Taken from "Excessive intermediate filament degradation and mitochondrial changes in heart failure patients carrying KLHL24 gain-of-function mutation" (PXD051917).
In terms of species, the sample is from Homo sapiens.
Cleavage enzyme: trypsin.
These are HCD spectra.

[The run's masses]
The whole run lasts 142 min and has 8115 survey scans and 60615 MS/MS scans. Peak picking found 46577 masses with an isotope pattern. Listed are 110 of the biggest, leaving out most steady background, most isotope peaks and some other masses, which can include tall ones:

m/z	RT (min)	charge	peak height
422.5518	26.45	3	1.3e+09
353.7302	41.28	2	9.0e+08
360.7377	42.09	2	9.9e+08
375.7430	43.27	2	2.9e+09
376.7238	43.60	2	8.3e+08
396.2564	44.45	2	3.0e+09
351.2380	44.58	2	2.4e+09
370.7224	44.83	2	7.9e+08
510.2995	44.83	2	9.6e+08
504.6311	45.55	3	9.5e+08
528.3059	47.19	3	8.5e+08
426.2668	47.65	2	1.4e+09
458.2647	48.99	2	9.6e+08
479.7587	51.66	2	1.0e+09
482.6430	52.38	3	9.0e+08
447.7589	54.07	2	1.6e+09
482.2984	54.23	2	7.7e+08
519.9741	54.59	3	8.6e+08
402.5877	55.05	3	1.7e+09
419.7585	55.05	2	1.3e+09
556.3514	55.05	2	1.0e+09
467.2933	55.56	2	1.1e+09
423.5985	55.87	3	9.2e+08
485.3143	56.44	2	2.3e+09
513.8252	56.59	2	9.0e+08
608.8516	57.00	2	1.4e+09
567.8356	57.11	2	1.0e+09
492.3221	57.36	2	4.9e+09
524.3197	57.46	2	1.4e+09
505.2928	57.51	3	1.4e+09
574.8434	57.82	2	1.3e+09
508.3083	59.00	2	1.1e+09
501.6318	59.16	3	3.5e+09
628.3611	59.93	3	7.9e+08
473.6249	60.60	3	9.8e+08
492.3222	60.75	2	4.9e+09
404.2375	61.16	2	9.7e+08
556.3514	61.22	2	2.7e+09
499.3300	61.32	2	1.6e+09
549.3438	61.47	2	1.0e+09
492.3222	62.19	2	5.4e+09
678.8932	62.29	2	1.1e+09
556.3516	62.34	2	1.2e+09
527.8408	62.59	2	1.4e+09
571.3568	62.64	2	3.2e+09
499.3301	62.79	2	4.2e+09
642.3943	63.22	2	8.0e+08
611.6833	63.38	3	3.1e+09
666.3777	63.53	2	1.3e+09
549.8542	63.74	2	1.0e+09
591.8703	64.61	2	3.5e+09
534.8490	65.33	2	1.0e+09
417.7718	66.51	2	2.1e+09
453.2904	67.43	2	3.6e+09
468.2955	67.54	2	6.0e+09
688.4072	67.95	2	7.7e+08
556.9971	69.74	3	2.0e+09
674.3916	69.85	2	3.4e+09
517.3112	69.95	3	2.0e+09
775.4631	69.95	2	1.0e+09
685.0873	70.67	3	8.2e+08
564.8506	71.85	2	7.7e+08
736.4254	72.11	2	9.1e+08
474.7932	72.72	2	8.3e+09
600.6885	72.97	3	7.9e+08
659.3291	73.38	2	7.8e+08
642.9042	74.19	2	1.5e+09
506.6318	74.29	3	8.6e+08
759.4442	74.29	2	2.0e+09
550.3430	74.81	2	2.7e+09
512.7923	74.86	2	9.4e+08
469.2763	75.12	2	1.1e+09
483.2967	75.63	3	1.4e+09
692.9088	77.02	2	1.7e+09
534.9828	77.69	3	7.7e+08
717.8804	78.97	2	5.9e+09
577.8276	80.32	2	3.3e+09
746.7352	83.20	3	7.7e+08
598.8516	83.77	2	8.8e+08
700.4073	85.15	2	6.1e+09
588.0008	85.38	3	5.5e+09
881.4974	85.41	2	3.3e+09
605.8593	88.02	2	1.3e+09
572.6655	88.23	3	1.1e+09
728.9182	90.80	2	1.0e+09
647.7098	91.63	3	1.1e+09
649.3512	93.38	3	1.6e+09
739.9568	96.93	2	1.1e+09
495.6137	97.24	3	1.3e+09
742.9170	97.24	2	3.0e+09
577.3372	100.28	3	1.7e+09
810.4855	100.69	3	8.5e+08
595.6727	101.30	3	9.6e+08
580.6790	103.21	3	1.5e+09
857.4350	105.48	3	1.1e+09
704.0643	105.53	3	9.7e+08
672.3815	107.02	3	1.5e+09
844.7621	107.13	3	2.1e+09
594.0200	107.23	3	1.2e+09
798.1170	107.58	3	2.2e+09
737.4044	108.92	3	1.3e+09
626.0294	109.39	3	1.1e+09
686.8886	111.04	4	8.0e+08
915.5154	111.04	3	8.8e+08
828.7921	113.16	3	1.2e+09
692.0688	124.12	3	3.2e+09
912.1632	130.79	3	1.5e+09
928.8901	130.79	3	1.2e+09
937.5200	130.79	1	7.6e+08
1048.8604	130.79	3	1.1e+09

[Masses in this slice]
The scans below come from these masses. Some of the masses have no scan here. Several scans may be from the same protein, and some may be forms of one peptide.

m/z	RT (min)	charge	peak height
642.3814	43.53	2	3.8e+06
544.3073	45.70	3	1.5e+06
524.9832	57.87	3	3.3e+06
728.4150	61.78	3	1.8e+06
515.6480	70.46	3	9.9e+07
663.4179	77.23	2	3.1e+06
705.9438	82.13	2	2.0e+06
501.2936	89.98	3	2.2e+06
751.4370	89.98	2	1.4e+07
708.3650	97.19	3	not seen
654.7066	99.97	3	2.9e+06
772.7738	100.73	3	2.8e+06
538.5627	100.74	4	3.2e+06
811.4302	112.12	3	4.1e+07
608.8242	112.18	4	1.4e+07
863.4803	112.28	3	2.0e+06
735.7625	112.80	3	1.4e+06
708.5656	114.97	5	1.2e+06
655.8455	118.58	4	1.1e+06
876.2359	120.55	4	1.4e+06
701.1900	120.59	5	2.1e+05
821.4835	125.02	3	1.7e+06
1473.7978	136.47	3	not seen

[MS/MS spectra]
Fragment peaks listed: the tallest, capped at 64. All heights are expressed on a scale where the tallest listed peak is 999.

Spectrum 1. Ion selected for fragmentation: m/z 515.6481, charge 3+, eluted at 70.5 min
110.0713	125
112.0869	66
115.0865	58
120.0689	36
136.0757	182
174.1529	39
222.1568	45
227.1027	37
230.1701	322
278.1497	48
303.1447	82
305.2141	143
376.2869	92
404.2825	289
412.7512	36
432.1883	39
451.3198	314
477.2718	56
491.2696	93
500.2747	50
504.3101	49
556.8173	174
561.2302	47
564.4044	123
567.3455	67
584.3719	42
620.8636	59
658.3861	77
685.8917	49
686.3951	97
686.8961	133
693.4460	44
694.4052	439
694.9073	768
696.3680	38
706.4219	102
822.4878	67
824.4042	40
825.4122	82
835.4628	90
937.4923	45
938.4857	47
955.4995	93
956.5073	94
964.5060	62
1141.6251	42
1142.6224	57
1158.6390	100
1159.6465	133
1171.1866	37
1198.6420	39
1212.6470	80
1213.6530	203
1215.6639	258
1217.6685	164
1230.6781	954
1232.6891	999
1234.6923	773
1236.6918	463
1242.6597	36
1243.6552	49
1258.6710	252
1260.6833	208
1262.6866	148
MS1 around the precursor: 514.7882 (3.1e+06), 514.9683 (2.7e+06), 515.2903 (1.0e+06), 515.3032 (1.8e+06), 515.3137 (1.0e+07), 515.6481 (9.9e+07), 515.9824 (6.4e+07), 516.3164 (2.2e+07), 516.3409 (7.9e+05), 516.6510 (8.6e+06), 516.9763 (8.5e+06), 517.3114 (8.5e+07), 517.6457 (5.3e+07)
Best hit: [+304.2071]-VYREELK[+304.2071]
Reliability: almost certain, 99%
Source protein: Annexin A1 (ANXA1, P04083)
Peak identities:
451.32	y(1)
564.40	y(2)
693.45	y(3)
822.49	y(4)
404.28	b(1)
567.35	b(2)
491.27	b(5)^2
706.42	b(3)-NH3
835.46	b(4)-NH3
964.51	b(5)-NH3
376.29	a(1)
112.09	R-NH3 immonium
136.08	Y immonium
305.21	intact tag

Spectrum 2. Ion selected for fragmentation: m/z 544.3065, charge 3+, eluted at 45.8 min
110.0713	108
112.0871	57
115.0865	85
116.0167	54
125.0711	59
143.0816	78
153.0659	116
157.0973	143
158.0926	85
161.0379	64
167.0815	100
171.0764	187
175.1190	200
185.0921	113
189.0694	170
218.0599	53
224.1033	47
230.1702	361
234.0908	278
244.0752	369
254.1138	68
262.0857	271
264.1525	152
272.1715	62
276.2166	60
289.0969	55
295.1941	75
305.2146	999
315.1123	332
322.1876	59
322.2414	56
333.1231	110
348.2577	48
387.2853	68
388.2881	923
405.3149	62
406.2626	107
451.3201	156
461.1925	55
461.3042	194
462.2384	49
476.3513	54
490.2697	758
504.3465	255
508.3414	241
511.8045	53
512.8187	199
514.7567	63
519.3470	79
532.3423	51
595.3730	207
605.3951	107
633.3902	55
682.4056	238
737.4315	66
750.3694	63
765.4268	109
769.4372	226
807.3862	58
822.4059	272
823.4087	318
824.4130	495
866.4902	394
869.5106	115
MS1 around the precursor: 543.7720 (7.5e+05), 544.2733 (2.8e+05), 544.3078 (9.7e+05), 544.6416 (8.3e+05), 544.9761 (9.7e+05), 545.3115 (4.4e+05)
Best hit: C[+57.0215]TAK[+304.2071]PSSSGK[+304.2071]
Reliability: almost certain, 99%
Source protein: Serine/threonine-protein phosphatase 2A 56 kDa regulatory subunit delta isoform (PPP2R5D, Q14738)
Peak identities:
451.32	y(1)
508.34	y(2)
595.37	y(3)
682.41	y(4)
769.44	y(5)
866.49	y(6)
262.09	b(2)
333.12	b(3)
765.43	b(4)
244.08	b(2)-H2O
315.11	b(3)-H2O
234.09	a(2)
737.43	a(4)
605.40	int. TAK[+304.2071]
305.21	intact tag

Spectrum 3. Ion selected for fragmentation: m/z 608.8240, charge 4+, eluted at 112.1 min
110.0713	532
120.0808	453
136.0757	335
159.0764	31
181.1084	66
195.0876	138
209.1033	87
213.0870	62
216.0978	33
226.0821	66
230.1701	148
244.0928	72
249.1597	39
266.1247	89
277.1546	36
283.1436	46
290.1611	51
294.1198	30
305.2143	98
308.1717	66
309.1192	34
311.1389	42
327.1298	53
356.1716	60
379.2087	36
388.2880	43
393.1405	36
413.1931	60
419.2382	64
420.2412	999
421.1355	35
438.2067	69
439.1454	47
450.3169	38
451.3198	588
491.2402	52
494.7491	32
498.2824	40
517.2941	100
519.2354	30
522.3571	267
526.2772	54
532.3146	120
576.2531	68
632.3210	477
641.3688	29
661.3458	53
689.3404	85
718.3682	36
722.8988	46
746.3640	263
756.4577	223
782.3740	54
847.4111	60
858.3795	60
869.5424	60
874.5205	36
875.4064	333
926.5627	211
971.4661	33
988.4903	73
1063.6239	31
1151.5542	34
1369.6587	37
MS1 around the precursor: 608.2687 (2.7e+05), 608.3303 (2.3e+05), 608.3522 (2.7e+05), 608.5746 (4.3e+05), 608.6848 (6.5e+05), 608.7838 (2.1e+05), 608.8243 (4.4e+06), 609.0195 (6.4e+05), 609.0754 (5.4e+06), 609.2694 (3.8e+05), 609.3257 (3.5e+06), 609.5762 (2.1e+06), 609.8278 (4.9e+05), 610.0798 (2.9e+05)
Best hit: [+304.2071]-DPDNELYFAHGLFSAK[+304.2071]
Reliability: almost certain, 99%
Source protein: PI-PLC X domain-containing protein 3 (PLCXD3, Q63HM9)
Peak identities:
451.32	y(1)
522.36	y(2)
756.46	y(4)
869.54	y(5)
926.56	y(6)
1063.62	y(7)
532.31	y(7)^2
641.37	y(9)^2
722.90	y(10)^2
420.24	b(1)
517.29	b(2)
632.32	b(3)
746.36	b(4)
875.41	b(5)
988.49	b(6)
1151.55	b(7)
1369.66	b(9)
782.37	b(11)^2
858.38	b(5)-NH3
971.47	b(6)-NH3
718.37	a(4)
847.41	a(5)
159.08	int. SA
181.11	int. AH-CO
195.09	int. HG
209.10	int. AH
213.09	int. PD
216.10	int. NE-CO
226.08	int. NE-H2O
244.09	int. NE
249.16	int. LY-CO
266.12	int. AHG
277.15	int. LY
283.14	int. YF-CO
308.17	int. HGL
311.14	int. YF
327.13	int. PDN
356.17	int. FAH
379.21	int. AHGL
413.19	int. FAHG
519.24	int. YFAH
110.07	H immonium
120.08	F immonium
136.08	Y immonium
305.21	intact tag

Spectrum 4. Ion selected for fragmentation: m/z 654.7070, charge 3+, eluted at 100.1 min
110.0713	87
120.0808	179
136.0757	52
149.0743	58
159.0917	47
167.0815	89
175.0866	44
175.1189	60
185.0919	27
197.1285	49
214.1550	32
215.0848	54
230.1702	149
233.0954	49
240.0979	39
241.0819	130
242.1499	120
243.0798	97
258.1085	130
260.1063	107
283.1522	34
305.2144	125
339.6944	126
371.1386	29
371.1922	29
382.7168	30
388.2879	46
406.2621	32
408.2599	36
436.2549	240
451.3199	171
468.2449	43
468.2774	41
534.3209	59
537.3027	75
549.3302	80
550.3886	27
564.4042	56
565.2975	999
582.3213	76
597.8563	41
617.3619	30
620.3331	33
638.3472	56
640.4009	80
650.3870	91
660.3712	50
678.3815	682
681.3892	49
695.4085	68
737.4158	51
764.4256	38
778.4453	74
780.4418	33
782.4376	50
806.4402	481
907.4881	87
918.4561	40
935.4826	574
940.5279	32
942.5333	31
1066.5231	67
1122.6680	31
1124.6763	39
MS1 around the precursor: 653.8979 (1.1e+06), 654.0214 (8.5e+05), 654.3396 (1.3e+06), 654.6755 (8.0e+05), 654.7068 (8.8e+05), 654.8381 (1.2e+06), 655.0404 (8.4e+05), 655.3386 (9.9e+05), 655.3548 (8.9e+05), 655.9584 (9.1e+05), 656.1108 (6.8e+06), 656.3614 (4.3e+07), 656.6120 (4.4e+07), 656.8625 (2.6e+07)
Best hit: [+304.2071]-TQFTVSTLDDVK[+304.2071]
Reliability: highly likely, 90%
Source protein: S phase cyclin A-associated protein in the endoplasmic reticulum (SCAPER, Q9BY12)
Peak identities:
451.32	y(1)
550.39	y(2)
780.44	y(4)
406.26	b(1)
534.32	b(2)
681.39	b(3)
782.44	b(4)
764.43	b(4)-H2O
120.08	F immonium
305.21	intact tag

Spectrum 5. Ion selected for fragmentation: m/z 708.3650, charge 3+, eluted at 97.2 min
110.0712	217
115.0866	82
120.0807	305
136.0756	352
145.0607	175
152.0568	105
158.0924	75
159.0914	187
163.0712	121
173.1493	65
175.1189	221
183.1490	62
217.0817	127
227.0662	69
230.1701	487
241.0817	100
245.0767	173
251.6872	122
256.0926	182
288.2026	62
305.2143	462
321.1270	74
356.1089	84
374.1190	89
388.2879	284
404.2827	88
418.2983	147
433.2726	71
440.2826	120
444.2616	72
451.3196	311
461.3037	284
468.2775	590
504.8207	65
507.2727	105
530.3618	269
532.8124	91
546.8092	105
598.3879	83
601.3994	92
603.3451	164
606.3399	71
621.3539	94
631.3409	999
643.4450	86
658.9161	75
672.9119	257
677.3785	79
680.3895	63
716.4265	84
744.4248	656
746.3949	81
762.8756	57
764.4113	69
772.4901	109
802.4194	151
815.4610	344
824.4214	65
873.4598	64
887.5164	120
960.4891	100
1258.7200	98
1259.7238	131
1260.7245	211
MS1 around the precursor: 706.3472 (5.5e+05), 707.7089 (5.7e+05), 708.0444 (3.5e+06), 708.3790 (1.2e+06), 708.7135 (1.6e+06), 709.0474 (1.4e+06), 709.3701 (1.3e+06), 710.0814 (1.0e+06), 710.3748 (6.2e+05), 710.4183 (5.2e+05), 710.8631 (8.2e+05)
Best hit: [+304.2071]-SDVASVNWSAPSQAFPR
Reliability: highly likely, 90%
Source protein: Tubulin-specific chaperone D (TBCD, Q9BTW9)
Peak identities:
175.12	y(1)
802.42	y(7)
873.46	y(8)
960.49	y(9)
507.27	b(2)
606.34	b(3)
677.38	b(4)
764.41	b(5)
158.09	y(1)-NH3
746.39	b(5)-H2O
120.08	F immonium
159.09	W immonium
305.21	intact tag

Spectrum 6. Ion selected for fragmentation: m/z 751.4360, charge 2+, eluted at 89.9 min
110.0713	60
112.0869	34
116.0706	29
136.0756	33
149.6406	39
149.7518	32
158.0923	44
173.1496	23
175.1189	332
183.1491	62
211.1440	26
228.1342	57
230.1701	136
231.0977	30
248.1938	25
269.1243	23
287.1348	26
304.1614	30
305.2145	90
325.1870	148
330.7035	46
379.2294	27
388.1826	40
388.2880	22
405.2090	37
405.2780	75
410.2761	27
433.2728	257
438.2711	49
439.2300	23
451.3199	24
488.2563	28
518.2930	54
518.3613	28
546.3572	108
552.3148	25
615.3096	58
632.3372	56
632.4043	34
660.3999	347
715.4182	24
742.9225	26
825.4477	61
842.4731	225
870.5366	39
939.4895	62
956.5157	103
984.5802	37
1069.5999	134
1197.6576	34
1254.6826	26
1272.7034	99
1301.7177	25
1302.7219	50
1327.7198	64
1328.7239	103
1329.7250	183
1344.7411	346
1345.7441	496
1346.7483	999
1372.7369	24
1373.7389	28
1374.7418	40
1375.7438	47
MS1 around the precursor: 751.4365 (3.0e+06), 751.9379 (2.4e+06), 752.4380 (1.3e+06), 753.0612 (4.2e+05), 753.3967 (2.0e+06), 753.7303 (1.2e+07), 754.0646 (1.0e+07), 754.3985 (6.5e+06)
Best hit: [+304.2071]-QLNPINLTER
Reliability: almost certain, 99%
Source protein: RNA 3'-terminal phosphate cyclase (RTCA, O00442)
Peak identities:
175.12	y(1)
304.16	y(2)
405.21	y(3)
518.29	y(4)
632.34	y(5)
842.47	y(7)
956.52	y(8)
1069.60	y(9)
433.27	b(1)
546.36	b(2)
660.40	b(3)
870.54	b(5)
984.58	b(6)
158.09	y(1)-NH3
287.13	y(2)-NH3
388.18	y(3)-NH3
615.31	y(5)-NH3
825.45	y(7)-NH3
939.49	y(8)-NH3
405.28	a(1)
518.36	a(2)
632.40	a(3)
742.92	precursor-NH3^2
325.19	int. LNP
438.27	int. LNPI
439.23	int. NPIN
112.09	R-NH3 immonium
305.21	intact tag

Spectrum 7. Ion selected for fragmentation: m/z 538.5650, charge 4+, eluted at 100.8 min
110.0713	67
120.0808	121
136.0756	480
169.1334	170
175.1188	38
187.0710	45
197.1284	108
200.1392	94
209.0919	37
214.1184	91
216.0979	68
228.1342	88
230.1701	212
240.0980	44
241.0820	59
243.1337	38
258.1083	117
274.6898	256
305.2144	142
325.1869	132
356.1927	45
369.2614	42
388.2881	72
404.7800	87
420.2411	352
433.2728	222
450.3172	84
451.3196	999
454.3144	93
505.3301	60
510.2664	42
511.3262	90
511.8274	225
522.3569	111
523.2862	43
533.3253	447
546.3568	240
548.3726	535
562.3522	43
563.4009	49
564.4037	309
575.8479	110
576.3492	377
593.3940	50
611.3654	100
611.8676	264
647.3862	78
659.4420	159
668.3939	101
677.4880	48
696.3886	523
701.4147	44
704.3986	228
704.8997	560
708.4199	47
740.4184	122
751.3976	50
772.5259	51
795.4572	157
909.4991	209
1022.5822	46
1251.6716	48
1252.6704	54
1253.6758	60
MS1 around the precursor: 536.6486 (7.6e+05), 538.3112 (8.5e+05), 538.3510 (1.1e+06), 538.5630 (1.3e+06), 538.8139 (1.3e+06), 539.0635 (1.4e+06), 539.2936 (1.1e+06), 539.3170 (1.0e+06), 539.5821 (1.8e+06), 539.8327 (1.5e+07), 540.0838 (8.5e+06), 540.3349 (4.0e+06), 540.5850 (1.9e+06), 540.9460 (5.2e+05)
Best hit: [+304.2071]-DLYVNIQPVQEPK[+304.2071]
Reliability: almost certain, 99%
Source protein: RNA 3'-terminal phosphate cyclase (RTCA, O00442)
Peak identities:
451.32	y(1)
548.37	y(2)
274.69	y(2)^2
420.24	b(1)
533.33	b(2)
696.39	b(3)
795.46	b(4)
909.50	b(5)
1022.58	b(6)
505.33	a(2)
668.39	a(3)
169.13	int. PV-CO
197.13	int. PV
200.14	int. NI-CO
214.12	int. VN
228.13	int. NI
240.10	int. QE-H2O
258.11	int. QE
325.19	int. QPV
356.19	int. NIQ
136.08	Y immonium
305.21	intact tag

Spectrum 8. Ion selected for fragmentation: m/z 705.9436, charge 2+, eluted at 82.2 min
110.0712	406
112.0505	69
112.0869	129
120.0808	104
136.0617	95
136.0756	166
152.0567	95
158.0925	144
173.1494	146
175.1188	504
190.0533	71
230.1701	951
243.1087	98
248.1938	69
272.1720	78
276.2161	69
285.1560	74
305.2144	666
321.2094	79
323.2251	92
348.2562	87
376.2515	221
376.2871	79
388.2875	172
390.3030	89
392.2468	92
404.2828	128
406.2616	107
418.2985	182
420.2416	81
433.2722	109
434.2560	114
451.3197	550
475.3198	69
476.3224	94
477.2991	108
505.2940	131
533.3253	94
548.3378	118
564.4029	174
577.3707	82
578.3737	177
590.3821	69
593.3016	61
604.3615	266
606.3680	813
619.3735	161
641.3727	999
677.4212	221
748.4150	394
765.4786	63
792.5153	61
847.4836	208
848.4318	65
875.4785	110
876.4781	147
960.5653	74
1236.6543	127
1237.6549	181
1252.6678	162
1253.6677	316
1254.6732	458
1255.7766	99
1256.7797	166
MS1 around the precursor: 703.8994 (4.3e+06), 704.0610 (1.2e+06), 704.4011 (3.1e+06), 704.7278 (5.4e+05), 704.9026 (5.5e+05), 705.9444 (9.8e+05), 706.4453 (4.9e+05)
Best hit: [+304.2071]-ATAAEVLK[+304.2071]
Reliability: almost certain, 98%
Source protein: Sickle tail protein homolog (KIAA1217, Q5T5P2)
Peak identities:
451.32	y(1)
564.40	y(2)
792.52	y(4)
376.25	b(1)
477.30	b(2)
548.34	b(3)
619.37	b(4)
748.42	b(5)
847.48	b(6)
960.57	b(7)
348.26	a(1)
305.21	intact tag

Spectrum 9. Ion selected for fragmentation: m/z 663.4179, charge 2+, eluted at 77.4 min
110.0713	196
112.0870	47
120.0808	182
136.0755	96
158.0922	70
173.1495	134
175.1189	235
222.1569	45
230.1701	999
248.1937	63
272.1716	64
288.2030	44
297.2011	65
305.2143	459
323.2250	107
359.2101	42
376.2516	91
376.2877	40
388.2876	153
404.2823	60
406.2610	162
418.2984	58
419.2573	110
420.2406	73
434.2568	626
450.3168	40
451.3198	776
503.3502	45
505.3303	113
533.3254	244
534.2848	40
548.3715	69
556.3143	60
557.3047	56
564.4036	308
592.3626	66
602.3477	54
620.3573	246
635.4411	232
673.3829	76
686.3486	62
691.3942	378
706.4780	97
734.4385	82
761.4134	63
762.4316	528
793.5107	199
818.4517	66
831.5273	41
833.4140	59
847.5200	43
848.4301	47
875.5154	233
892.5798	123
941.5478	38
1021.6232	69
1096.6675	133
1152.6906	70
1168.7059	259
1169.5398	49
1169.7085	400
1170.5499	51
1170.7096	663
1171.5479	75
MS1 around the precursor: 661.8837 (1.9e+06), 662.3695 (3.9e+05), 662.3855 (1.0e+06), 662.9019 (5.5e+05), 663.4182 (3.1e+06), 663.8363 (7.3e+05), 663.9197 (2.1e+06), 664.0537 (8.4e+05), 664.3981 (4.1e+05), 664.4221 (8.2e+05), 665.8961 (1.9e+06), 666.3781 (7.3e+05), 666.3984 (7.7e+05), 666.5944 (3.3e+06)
Best hit: [+304.2071]-EVSAALK[+304.2071]
Reliability: almost certain, 99%
Source protein: Glutamyl-tRNA(Gln) amidotransferase subunit A, mitochondrial (QRSL1, Q9H0R6)
Peak identities:
451.32	y(1)
564.40	y(2)
635.44	y(3)
706.48	y(4)
793.51	y(5)
892.58	y(6)
434.26	b(1)
533.33	b(2)
620.36	b(3)
691.39	b(4)
762.43	b(5)
875.52	b(6)
602.35	b(3)-H2O
673.38	b(4)-H2O
406.26	a(1)
505.33	a(2)
592.36	a(3)
734.44	a(5)
847.52	a(6)
305.21	intact tag

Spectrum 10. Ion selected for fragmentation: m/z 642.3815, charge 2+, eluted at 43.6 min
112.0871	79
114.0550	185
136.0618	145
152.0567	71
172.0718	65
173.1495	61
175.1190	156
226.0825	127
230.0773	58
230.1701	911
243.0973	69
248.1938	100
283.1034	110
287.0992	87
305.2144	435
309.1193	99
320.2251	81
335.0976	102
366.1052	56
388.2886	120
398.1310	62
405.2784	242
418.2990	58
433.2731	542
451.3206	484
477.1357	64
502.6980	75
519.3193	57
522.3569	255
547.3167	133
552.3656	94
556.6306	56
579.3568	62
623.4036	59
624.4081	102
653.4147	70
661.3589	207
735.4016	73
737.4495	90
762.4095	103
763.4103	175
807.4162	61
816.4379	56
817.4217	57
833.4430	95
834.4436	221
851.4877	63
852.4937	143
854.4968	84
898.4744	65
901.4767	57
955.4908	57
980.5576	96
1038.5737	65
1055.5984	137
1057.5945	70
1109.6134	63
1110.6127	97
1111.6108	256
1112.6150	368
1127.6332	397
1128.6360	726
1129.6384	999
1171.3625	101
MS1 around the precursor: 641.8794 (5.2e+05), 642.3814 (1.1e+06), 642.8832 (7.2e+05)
Best hit: [+304.2071]-QANGSAK[+304.2071]
Reliability: more likely than not, 65%
Other candidates: [+304.2071]-QNAGSAK[+304.2071] [less likely, 5%]
These differ by one swap of neighbours.
Source protein: Sickle tail protein homolog (KIAA1217, Q5T5P2), if the peptide is right
Peak identities (top candidate):
451.32	y(1)
522.36	y(2)
851.49	y(6)
433.27	b(1)
762.41	b(5)
833.44	b(6)
405.28	a(1)
305.21	intact tag

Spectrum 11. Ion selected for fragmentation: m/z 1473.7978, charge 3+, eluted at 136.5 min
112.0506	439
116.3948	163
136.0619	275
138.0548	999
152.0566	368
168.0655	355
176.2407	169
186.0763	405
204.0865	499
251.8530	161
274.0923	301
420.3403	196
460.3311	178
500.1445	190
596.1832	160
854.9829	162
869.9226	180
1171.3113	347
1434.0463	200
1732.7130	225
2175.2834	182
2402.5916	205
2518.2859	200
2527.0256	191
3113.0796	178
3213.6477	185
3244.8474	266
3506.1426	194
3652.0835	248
Best hit: none found

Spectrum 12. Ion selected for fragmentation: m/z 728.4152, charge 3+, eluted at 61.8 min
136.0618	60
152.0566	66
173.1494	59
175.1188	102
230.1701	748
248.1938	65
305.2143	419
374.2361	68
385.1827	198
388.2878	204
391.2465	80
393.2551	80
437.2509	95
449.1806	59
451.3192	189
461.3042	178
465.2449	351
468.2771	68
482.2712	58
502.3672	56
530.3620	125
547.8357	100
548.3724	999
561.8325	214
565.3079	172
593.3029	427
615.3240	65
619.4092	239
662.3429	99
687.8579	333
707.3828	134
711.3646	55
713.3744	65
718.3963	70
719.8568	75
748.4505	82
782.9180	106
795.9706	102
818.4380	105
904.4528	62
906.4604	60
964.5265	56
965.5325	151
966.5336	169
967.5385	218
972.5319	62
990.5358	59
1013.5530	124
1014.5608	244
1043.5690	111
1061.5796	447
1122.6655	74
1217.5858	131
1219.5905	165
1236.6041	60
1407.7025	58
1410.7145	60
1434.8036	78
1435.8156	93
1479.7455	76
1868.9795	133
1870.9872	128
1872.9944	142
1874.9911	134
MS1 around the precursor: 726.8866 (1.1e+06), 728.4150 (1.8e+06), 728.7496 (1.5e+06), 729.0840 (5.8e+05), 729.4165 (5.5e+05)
Best hit: [+304.2071]-C[+57.0215]QPK[+304.2071]PSEEAPK[+304.2071]
Reliability: almost certain, 99%
Source protein: Coiled-coil domain-containing protein 86 (CCDC86, Q9H6F5)
Peak identities:
451.32	y(1)
548.37	y(2)
619.41	y(3)
748.45	y(4)
964.53	y(6)
1061.58	y(7)
795.97	y(9)^2
465.24	b(1)
593.30	b(2)
1122.67	b(4)
561.83	b(4)^2
718.40	b(7)^2
782.92	b(8)^2
818.44	b(9)^2
530.36	y(2)-H2O
1043.57	y(7)-H2O
437.25	a(1)
565.31	a(2)
972.53	int. PK[+304.2071]PSEE
305.21	intact tag

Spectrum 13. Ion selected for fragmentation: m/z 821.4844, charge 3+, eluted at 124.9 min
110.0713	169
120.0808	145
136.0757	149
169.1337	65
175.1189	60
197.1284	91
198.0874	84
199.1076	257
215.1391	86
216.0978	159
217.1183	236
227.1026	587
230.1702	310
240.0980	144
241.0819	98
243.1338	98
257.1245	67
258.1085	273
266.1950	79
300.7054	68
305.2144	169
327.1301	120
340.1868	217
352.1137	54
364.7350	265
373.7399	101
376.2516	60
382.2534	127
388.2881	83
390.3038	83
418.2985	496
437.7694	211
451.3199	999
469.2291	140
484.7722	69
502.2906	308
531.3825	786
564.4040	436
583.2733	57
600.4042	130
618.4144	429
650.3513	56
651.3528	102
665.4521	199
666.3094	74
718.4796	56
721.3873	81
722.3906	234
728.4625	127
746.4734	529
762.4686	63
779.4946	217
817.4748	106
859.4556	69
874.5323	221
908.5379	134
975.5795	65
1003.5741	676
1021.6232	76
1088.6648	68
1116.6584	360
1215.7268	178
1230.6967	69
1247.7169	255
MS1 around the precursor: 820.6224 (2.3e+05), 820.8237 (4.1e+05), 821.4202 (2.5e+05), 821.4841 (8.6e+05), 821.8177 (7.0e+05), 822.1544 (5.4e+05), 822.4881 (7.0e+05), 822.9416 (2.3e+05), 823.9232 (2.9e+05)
Best hit: [+304.2071]-LLSQQELVPELENTIK[+304.2071]
Reliability: almost certain, 99%
Source protein: GRIP and coiled-coil domain-containing protein 2 (GCC2, Q8IWJ2)
Peak identities:
451.32	y(1)
564.40	y(2)
665.45	y(3)
779.49	y(4)
908.54	y(5)
1021.62	y(6)
1247.72	y(8)
418.30	b(1)
531.38	b(2)
618.41	b(3)
746.47	b(4)
874.53	b(5)
1003.57	b(6)
1116.66	b(7)
1215.73	b(8)
762.47	y(4)-NH3
1230.70	y(8)-NH3
600.40	b(3)-H2O
728.46	b(4)-H2O
390.30	a(1)
718.48	a(4)
975.58	a(6)
1088.66	a(7)
169.13	int. VP-CO
197.13	int. VP
198.09	int. SQ-H2O
199.11	int. PE-CO
215.14	int. TI
216.10	int. SQ
227.10	int. PE
240.10	int. QE-H2O
243.13	int. EL
257.12	int. QQ
258.11	int. QE
340.19	int. PEL
469.23	int. PELE
583.27	int. PELEN
305.21	intact tag

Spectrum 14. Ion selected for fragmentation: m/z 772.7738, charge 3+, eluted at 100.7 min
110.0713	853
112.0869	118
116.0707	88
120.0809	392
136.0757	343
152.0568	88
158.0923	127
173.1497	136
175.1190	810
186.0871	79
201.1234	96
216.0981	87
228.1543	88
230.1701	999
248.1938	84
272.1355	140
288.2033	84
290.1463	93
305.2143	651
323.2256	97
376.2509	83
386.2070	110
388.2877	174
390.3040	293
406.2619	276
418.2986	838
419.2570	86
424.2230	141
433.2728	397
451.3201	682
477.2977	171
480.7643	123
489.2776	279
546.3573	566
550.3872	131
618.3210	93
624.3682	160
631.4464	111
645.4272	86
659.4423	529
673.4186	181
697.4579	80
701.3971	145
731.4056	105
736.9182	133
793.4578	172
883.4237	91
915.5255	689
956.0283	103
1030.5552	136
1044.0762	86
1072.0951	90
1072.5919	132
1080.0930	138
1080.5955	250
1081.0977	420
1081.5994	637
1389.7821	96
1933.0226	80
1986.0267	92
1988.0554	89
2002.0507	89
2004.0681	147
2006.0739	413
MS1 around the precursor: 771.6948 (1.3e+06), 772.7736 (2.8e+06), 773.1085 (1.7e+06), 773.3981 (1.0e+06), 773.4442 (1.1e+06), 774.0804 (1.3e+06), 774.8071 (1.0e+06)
Best hit: [+304.2071]-TAFTEK[+304.2071]DALLETVNR
Reliability: almost certain, 99%
Source protein: GRIP and coiled-coil domain-containing protein 2 (GCC2, Q8IWJ2)
Peak identities:
175.12	y(1)
489.28	y(4)
618.32	y(5)
731.41	y(6)
915.53	y(8)
1030.56	y(9)
956.03	y(14)^2
406.26	b(1)
477.30	b(2)
624.37	b(3)
701.40	b(7)^2
736.92	b(8)^2
793.46	b(9)^2
158.09	y(1)-NH3
272.14	y(2)-NH3
112.09	R-NH3 immonium
120.08	F immonium
305.21	intact tag

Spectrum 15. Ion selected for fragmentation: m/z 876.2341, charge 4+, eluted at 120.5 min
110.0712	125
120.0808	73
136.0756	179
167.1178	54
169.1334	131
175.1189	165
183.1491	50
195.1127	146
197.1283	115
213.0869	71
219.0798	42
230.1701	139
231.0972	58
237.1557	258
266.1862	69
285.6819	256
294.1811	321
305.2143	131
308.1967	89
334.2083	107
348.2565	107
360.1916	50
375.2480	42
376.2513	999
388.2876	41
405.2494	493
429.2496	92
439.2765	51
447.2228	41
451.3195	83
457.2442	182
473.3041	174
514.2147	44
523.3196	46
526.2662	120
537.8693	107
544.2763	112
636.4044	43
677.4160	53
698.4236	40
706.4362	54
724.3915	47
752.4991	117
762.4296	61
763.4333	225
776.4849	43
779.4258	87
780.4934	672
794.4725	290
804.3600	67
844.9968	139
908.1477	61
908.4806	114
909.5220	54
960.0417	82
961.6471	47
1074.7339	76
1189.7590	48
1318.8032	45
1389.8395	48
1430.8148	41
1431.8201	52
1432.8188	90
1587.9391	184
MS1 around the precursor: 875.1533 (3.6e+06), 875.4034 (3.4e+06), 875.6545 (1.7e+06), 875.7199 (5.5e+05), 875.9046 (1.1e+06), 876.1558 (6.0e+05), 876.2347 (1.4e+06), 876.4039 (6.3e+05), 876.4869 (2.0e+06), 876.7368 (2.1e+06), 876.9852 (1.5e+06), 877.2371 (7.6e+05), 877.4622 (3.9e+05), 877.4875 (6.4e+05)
Best hit: [+304.2071]-APPPLPPVYSMETETPTAEDIQLLK[+304.2071]R
Reliability: almost certain, 99%
Source protein: Serine/threonine-protein phosphatase 2A 56 kDa regulatory subunit delta isoform (PPP2R5D, Q14738)
Peak identities:
175.12	y(1)
961.65	y(5)
1074.73	y(6)
537.87	y(6)^2
1189.76	y(7)
1318.80	y(8)
1389.84	y(9)
1587.94	y(11)
794.47	y(11)^2
845.00	y(12)^2
909.52	y(13)^2
960.04	y(14)^2
908.15	y(21)^3
376.25	b(1)
473.30	b(2)
780.49	b(5)
348.26	a(1)
752.50	a(5)
167.12	int. PP-CO
169.13	int. PV-CO
195.11	int. PP
197.13	int. PV
213.09	int. ET-H2O
219.08	int. SM
231.10	int. ET
294.18	int. PPV
308.20	int. PPL
360.19	int. PVY
405.25	int. PPPL
447.22	int. PVYS
457.24	int. PPVY
514.21	int. PTAED
544.28	int. PPVYS
136.08	Y immonium
305.21	intact tag
908.48	y(21)^3+i

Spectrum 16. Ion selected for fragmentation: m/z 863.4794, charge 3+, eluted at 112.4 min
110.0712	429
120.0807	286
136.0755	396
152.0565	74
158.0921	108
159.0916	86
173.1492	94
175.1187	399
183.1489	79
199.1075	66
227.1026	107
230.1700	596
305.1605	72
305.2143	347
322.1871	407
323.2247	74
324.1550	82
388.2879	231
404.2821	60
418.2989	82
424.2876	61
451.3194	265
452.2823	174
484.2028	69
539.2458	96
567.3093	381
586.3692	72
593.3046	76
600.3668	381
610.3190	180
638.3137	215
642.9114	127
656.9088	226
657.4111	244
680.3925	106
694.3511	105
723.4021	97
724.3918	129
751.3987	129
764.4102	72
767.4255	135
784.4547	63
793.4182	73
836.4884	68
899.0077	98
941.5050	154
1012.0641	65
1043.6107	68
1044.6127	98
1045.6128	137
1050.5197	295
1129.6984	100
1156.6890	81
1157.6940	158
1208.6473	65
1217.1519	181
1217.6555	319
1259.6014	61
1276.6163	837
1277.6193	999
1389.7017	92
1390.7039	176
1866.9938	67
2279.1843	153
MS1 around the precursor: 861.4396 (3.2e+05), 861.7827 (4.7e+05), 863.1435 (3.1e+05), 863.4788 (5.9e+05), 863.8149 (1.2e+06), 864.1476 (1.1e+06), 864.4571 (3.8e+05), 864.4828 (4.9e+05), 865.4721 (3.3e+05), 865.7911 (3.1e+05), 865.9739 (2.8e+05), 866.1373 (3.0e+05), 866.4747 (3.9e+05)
Best hit: [+304.2071]-FDLSK[+304.2071]IPEGEAVTAAEFR
Reliability: almost certain, 99%
Source protein: Bone morphogenetic protein 7 (BMP7, P18075)
Peak identities:
175.12	y(1)
322.19	y(2)
593.30	y(5)
694.35	y(6)
793.42	y(7)
1050.52	y(10)
1276.62	y(12)
1389.70	y(13)
452.28	b(1)
567.31	b(2)
680.39	b(3)
767.43	b(4)
600.37	b(5)^2
656.91	b(6)^2
158.09	y(1)-NH3
305.16	y(2)-NH3
424.29	a(1)
484.20	int. PEGEA
120.08	F immonium
305.21	intact tag
657.41	b(6)^2+i
1277.62	y(12)+i

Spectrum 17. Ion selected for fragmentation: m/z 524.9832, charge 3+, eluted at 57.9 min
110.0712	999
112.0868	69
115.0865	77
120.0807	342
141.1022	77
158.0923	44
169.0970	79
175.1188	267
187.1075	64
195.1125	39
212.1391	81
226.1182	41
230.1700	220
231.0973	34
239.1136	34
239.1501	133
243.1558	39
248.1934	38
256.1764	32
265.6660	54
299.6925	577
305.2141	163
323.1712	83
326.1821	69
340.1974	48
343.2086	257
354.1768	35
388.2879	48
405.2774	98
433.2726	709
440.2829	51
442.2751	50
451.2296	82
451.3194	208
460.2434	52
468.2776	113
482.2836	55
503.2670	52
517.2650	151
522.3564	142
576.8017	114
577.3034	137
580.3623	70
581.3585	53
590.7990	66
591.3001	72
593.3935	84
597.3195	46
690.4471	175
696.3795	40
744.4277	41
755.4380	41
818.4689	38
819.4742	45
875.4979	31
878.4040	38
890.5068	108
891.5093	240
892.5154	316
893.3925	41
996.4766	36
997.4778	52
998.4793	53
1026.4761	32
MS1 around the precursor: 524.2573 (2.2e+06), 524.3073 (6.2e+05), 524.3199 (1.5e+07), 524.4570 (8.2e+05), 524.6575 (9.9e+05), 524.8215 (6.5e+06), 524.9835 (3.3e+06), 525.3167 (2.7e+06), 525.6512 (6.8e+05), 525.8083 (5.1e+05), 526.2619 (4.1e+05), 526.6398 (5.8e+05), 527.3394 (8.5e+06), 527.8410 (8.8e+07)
Best hit: [+304.2071]-QPPQQPAAK[+304.2071]
Reliability: almost certain, 99%
Source protein: Coiled-coil domain-containing protein 86 (CCDC86, Q9H6F5)
Peak identities:
451.32	y(1)
522.36	y(2)
593.39	y(3)
690.45	y(4)
433.27	b(1)
755.44	b(4)
405.28	a(1)
305.21	intact tag

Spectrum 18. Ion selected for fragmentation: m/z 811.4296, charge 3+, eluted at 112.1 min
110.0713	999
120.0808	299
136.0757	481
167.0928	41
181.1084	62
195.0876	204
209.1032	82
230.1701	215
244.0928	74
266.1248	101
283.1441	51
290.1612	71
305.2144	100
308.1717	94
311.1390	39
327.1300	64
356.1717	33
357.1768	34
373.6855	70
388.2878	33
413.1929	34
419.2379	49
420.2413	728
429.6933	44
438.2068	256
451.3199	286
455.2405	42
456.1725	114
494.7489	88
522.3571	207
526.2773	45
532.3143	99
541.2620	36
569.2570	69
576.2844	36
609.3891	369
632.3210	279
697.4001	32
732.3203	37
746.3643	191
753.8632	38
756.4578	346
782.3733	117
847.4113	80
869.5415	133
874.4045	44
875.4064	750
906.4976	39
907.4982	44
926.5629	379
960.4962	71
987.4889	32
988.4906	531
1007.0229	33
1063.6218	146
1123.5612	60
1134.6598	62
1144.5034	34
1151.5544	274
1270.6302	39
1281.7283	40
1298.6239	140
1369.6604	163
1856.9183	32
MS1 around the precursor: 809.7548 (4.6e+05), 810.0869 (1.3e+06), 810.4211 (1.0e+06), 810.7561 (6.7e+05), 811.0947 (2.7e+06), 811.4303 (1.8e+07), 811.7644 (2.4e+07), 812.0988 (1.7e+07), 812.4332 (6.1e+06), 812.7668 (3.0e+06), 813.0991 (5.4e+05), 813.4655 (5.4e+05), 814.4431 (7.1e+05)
Same neutral mass as scan 3, in a different charge state and at about the same time. The peaks in common include scan 3's b(11)^2, y(1), y(2), y(4), y(5), y(6), y(7) and y(7)^2.
Best hit: [+304.2071]-DPDNELYFAHGLFSAK[+304.2071]
Reliability: almost certain, 99%
Source protein: PI-PLC X domain-containing protein 3 (PLCXD3, Q63HM9)
Peak identities:
451.32	y(1)
522.36	y(2)
609.39	y(3)
756.46	y(4)
869.54	y(5)
926.56	y(6)
1063.62	y(7)
532.31	y(7)^2
1134.66	y(8)
1281.73	y(9)
1007.02	y(15)^2
420.24	b(1)
632.32	b(3)
746.36	b(4)
875.41	b(5)
988.49	b(6)
1151.55	b(7)
1298.62	b(8)
1369.66	b(9)
753.86	b(10)^2
782.37	b(11)^2
847.41	a(5)
960.50	a(6)
1123.56	a(7)
1270.63	a(8)
167.09	int. HG-CO
181.11	int. AH-CO
195.09	int. HG
209.10	int. AH
244.09	int. NE
266.12	int. AHG
283.14	int. YF-CO
308.17	int. HGL
311.14	int. YF
327.13	int. PDN
356.17	int. FAH
357.18	int. NEL
413.19	int. FAHG
455.24	int. HGLF
456.17	int. PDNE
569.26	int. PDNEL
732.32	int. PDNELY
110.07	H immonium
120.08	F immonium
136.08	Y immonium
305.21	intact tag

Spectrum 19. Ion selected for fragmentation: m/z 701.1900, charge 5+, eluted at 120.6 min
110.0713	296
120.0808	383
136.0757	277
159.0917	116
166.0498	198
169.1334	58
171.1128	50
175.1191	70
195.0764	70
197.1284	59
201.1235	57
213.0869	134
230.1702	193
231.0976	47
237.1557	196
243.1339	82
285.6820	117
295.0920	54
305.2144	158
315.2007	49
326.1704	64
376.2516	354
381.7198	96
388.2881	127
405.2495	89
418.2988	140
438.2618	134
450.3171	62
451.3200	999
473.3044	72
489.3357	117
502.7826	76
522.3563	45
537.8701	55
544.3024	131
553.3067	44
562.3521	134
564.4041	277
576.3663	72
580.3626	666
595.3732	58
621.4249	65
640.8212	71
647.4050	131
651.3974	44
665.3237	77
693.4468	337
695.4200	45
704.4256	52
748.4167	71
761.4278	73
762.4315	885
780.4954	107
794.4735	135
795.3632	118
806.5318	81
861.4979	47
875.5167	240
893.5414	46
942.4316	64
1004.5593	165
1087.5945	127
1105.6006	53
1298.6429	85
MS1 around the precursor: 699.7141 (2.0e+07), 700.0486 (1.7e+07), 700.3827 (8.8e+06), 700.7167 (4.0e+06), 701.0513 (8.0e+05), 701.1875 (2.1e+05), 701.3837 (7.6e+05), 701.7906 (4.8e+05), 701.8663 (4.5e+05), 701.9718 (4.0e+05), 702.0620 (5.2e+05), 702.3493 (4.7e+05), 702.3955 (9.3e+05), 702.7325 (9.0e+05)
Same neutral mass as scan 15, in a different charge state and at about the same time. The peaks in common include that scan's b(1), b(2), b(5), y(1), y(6)^2 and y(11)^2.
Best hit: [+304.2071]-APPPLPPVYSMETETPTAEDIQLLK[+304.2071]R
Reliability: highly likely, 90%
Source protein: Serine/threonine-protein phosphatase 2A 56 kDa regulatory subunit delta isoform (PPP2R5D, Q14738)
Peak identities:
175.12	y(1)
537.87	y(6)^2
695.42	y(9)^2
794.47	y(11)^2
376.25	b(1)
473.30	b(2)
780.50	b(5)
651.40	y(8)-NH3^2
136.08	Y immonium
305.21	intact tag

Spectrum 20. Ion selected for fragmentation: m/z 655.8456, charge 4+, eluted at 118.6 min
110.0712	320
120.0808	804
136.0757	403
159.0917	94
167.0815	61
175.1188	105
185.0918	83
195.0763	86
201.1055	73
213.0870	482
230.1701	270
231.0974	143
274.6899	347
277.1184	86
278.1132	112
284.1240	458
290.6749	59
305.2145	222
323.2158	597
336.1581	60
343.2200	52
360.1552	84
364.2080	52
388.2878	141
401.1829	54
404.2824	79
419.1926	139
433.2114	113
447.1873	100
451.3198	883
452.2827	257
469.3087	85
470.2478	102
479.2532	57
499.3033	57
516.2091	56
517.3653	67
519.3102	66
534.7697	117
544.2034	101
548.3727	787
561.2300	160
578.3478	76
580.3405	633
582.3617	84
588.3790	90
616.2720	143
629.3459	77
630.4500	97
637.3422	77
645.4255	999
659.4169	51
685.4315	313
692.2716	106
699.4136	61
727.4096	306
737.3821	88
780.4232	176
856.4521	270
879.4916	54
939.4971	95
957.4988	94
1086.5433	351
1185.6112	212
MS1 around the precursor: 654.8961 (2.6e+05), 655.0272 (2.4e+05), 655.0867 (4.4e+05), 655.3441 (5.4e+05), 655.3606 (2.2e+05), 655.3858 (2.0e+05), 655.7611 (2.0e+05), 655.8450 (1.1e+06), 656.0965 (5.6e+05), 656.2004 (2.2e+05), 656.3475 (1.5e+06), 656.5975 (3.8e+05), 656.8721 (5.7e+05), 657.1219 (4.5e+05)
Best hit: [+304.2071]-FQFETEVPDAYNMVPPK[+304.2071]
Reliability: almost certain, 99%
Source protein: NEDD8-conjugating enzyme UBE2F (UBE2F, Q969M7)
Peak identities:
451.32	y(1)
548.37	y(2)
274.69	y(2)^2
645.43	y(3)
323.22	y(3)^2
452.28	b(1)
580.34	b(2)
727.41	b(3)
856.45	b(4)
957.50	b(5)
1086.54	b(6)
1185.61	b(7)
939.50	b(5)-H2O
699.41	a(3)
185.09	int. PD-CO
213.09	int. PD
231.10	int. ET
277.12	int. FE
278.11	int. YN
284.12	int. PDA
447.19	int. PDAY
561.23	int. PDAYN
692.27	int. PDAYNM
120.08	F immonium
136.08	Y immonium
305.21	intact tag

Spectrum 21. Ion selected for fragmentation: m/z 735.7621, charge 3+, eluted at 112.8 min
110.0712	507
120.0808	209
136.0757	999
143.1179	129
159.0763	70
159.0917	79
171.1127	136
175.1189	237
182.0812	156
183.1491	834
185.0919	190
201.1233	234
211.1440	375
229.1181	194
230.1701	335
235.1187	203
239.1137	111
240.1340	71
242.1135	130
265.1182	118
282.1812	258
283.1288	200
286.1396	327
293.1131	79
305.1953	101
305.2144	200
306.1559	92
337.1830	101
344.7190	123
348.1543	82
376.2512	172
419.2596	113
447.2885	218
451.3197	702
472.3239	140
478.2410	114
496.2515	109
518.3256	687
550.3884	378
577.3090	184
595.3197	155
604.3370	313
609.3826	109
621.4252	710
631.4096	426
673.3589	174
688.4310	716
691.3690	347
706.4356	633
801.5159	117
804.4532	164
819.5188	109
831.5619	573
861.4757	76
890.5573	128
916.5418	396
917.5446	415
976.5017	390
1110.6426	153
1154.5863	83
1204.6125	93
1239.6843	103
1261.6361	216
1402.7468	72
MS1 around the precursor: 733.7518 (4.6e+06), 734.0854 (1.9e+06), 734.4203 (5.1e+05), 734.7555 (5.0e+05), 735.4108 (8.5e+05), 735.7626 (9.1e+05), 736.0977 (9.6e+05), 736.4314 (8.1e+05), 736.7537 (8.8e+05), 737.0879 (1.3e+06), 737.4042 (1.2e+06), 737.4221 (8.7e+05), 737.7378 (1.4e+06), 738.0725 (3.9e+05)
Best hit: [+304.2071]-NGQSLGDLDGIPIAVK[+304.2071]
Reliability: almost certain, 99%
Source protein: Glutamyl-tRNA(Gln) amidotransferase subunit A, mitochondrial (QRSL1, Q9H0R6)
Peak identities:
451.32	y(1)
550.39	y(2)
621.43	y(3)
831.56	y(5)
419.26	b(1)
604.34	b(3)
691.37	b(4)
804.45	b(5)
861.48	b(6)
976.50	b(7)
1204.61	b(9)
1261.64	b(10)
673.36	b(4)-H2O
282.18	int. PIA
286.14	int. LGD
305.21	intact tag

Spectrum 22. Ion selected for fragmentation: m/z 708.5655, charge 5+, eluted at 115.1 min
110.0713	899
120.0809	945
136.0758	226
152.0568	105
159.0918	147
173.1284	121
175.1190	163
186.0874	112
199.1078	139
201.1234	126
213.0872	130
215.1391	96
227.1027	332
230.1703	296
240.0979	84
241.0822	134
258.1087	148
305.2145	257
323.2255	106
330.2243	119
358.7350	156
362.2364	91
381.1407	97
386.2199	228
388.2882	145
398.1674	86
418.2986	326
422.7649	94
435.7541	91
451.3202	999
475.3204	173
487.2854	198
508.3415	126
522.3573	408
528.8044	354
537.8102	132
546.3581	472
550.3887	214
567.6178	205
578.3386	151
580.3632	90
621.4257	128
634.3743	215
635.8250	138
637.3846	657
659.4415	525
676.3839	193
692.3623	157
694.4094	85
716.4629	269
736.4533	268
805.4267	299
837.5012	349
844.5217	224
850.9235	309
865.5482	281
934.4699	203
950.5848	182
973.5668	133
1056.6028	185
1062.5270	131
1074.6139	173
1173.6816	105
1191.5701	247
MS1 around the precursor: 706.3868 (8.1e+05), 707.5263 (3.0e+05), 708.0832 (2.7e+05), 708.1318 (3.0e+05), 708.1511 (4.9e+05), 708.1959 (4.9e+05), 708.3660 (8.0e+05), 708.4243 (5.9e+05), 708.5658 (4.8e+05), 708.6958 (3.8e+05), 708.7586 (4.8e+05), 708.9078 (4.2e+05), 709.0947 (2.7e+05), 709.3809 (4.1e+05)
Best hit: [+304.2071]-TLDHVLTHGC[+57.0215]FDIFTTEEDHPFAVK[+304.2071] selected as M+1
Reliability: highly likely, 90%
Source protein: Tubulin-specific chaperone D (TBCD, Q9BTW9)
Peak identities:
451.32	y(1)
550.39	y(2)
621.43	y(3)
865.55	y(5)
634.37	b(3)
386.22	b(4)^2
435.75	b(5)^2
850.92	b(12)^2
567.62	b(12)^3
110.07	H immonium
120.08	F immonium
305.21	intact tag

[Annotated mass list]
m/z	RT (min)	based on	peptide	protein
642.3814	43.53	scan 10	[+304.2071]-QANGSAK[+304.2071] (uncertain)	KIAA1217, if the peptide is right
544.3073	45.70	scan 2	C[+57.0215]TAK[+304.2071]PSSSGK[+304.2071]	PPP2R5D
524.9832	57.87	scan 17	[+304.2071]-QPPQQPAAK[+304.2071]	CCDC86
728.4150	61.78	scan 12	[+304.2071]-C[+57.0215]QPK[+304.2071]PSEEAPK[+304.2071]	CCDC86
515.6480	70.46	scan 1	[+304.2071]-VYREELK[+304.2071]	ANXA1
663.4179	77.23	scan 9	[+304.2071]-EVSAALK[+304.2071]	QRSL1
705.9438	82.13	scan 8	[+304.2071]-ATAAEVLK[+304.2071]	KIAA1217
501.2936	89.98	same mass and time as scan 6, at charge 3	[+304.2071]-QLNPINLTER	RTCA
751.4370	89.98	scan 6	[+304.2071]-QLNPINLTER	RTCA
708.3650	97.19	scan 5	[+304.2071]-SDVASVNWSAPSQAFPR	TBCD
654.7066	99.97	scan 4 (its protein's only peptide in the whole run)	[+304.2071]-TQFTVSTLDDVK[+304.2071]	SCAPER (rests on one peptide)
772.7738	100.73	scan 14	[+304.2071]-TAFTEK[+304.2071]DALLETVNR	GCC2
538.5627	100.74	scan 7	[+304.2071]-DLYVNIQPVQEPK[+304.2071]	RTCA
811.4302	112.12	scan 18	[+304.2071]-DPDNELYFAHGLFSAK[+304.2071]	PLCXD3
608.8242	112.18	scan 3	[+304.2071]-DPDNELYFAHGLFSAK[+304.2071]	PLCXD3
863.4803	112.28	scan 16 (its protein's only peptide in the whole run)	[+304.2071]-FDLSK[+304.2071]IPEGEAVTAAEFR	BMP7 (rests on one peptide)
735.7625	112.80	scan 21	[+304.2071]-NGQSLGDLDGIPIAVK[+304.2071]	QRSL1
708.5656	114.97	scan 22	[+304.2071]-TLDHVLTHGC[+57.0215]FDIFTTEEDHPFAVK[+304.2071] selected as M+1	TBCD
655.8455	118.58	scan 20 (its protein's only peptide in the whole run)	[+304.2071]-FQFETEVPDAYNMVPPK[+304.2071]	UBE2F (rests on one peptide)
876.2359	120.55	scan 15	[+304.2071]-APPPLPPVYSMETETPTAEDIQLLK[+304.2071]R	PPP2R5D
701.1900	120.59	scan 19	[+304.2071]-APPPLPPVYSMETETPTAEDIQLLK[+304.2071]R	PPP2R5D
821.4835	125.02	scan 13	[+304.2071]-LLSQQELVPELENTIK[+304.2071]	GCC2
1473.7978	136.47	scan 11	no label	-

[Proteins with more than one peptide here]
- Scans 2, 15 and 19: 2 peptides of Serine/threonine-protein phosphatase 2A 56 kDa regulatory subunit delta isoform (PPP2R5D, Q14738). These scans cover residues 17-26 and 524-549 of its 602 residues.
- Scans 5 and 22: 2 peptides of Tubulin-specific chaperone D (TBCD, Q9BTW9). These scans cover residues 952-968 and 1046-1070 of its 1192 residues.
- Scans 6 and 7: 2 peptides of RNA 3'-terminal phosphate cyclase (RTCA, O00442). These scans cover residues 177-186 and 224-236 of its 366 residues.
- Scans 9 and 21: 2 peptides of Glutamyl-tRNA(Gln) amidotransferase subunit A, mitochondrial (QRSL1, Q9H0R6). These scans cover residues 8-14 and 61-76 of its 528 residues.
- Scans 12 and 17: 2 peptides of Coiled-coil domain-containing protein 86 (CCDC86, Q9H6F5). These scans cover residues 116-126 and 351-359 of its 360 residues.
- Scans 13 and 14: 2 peptides of GRIP and coiled-coil domain-containing protein 2 (GCC2, Q8IWJ2). These scans cover residues 525-539 and 547-562 of its 1684 residues.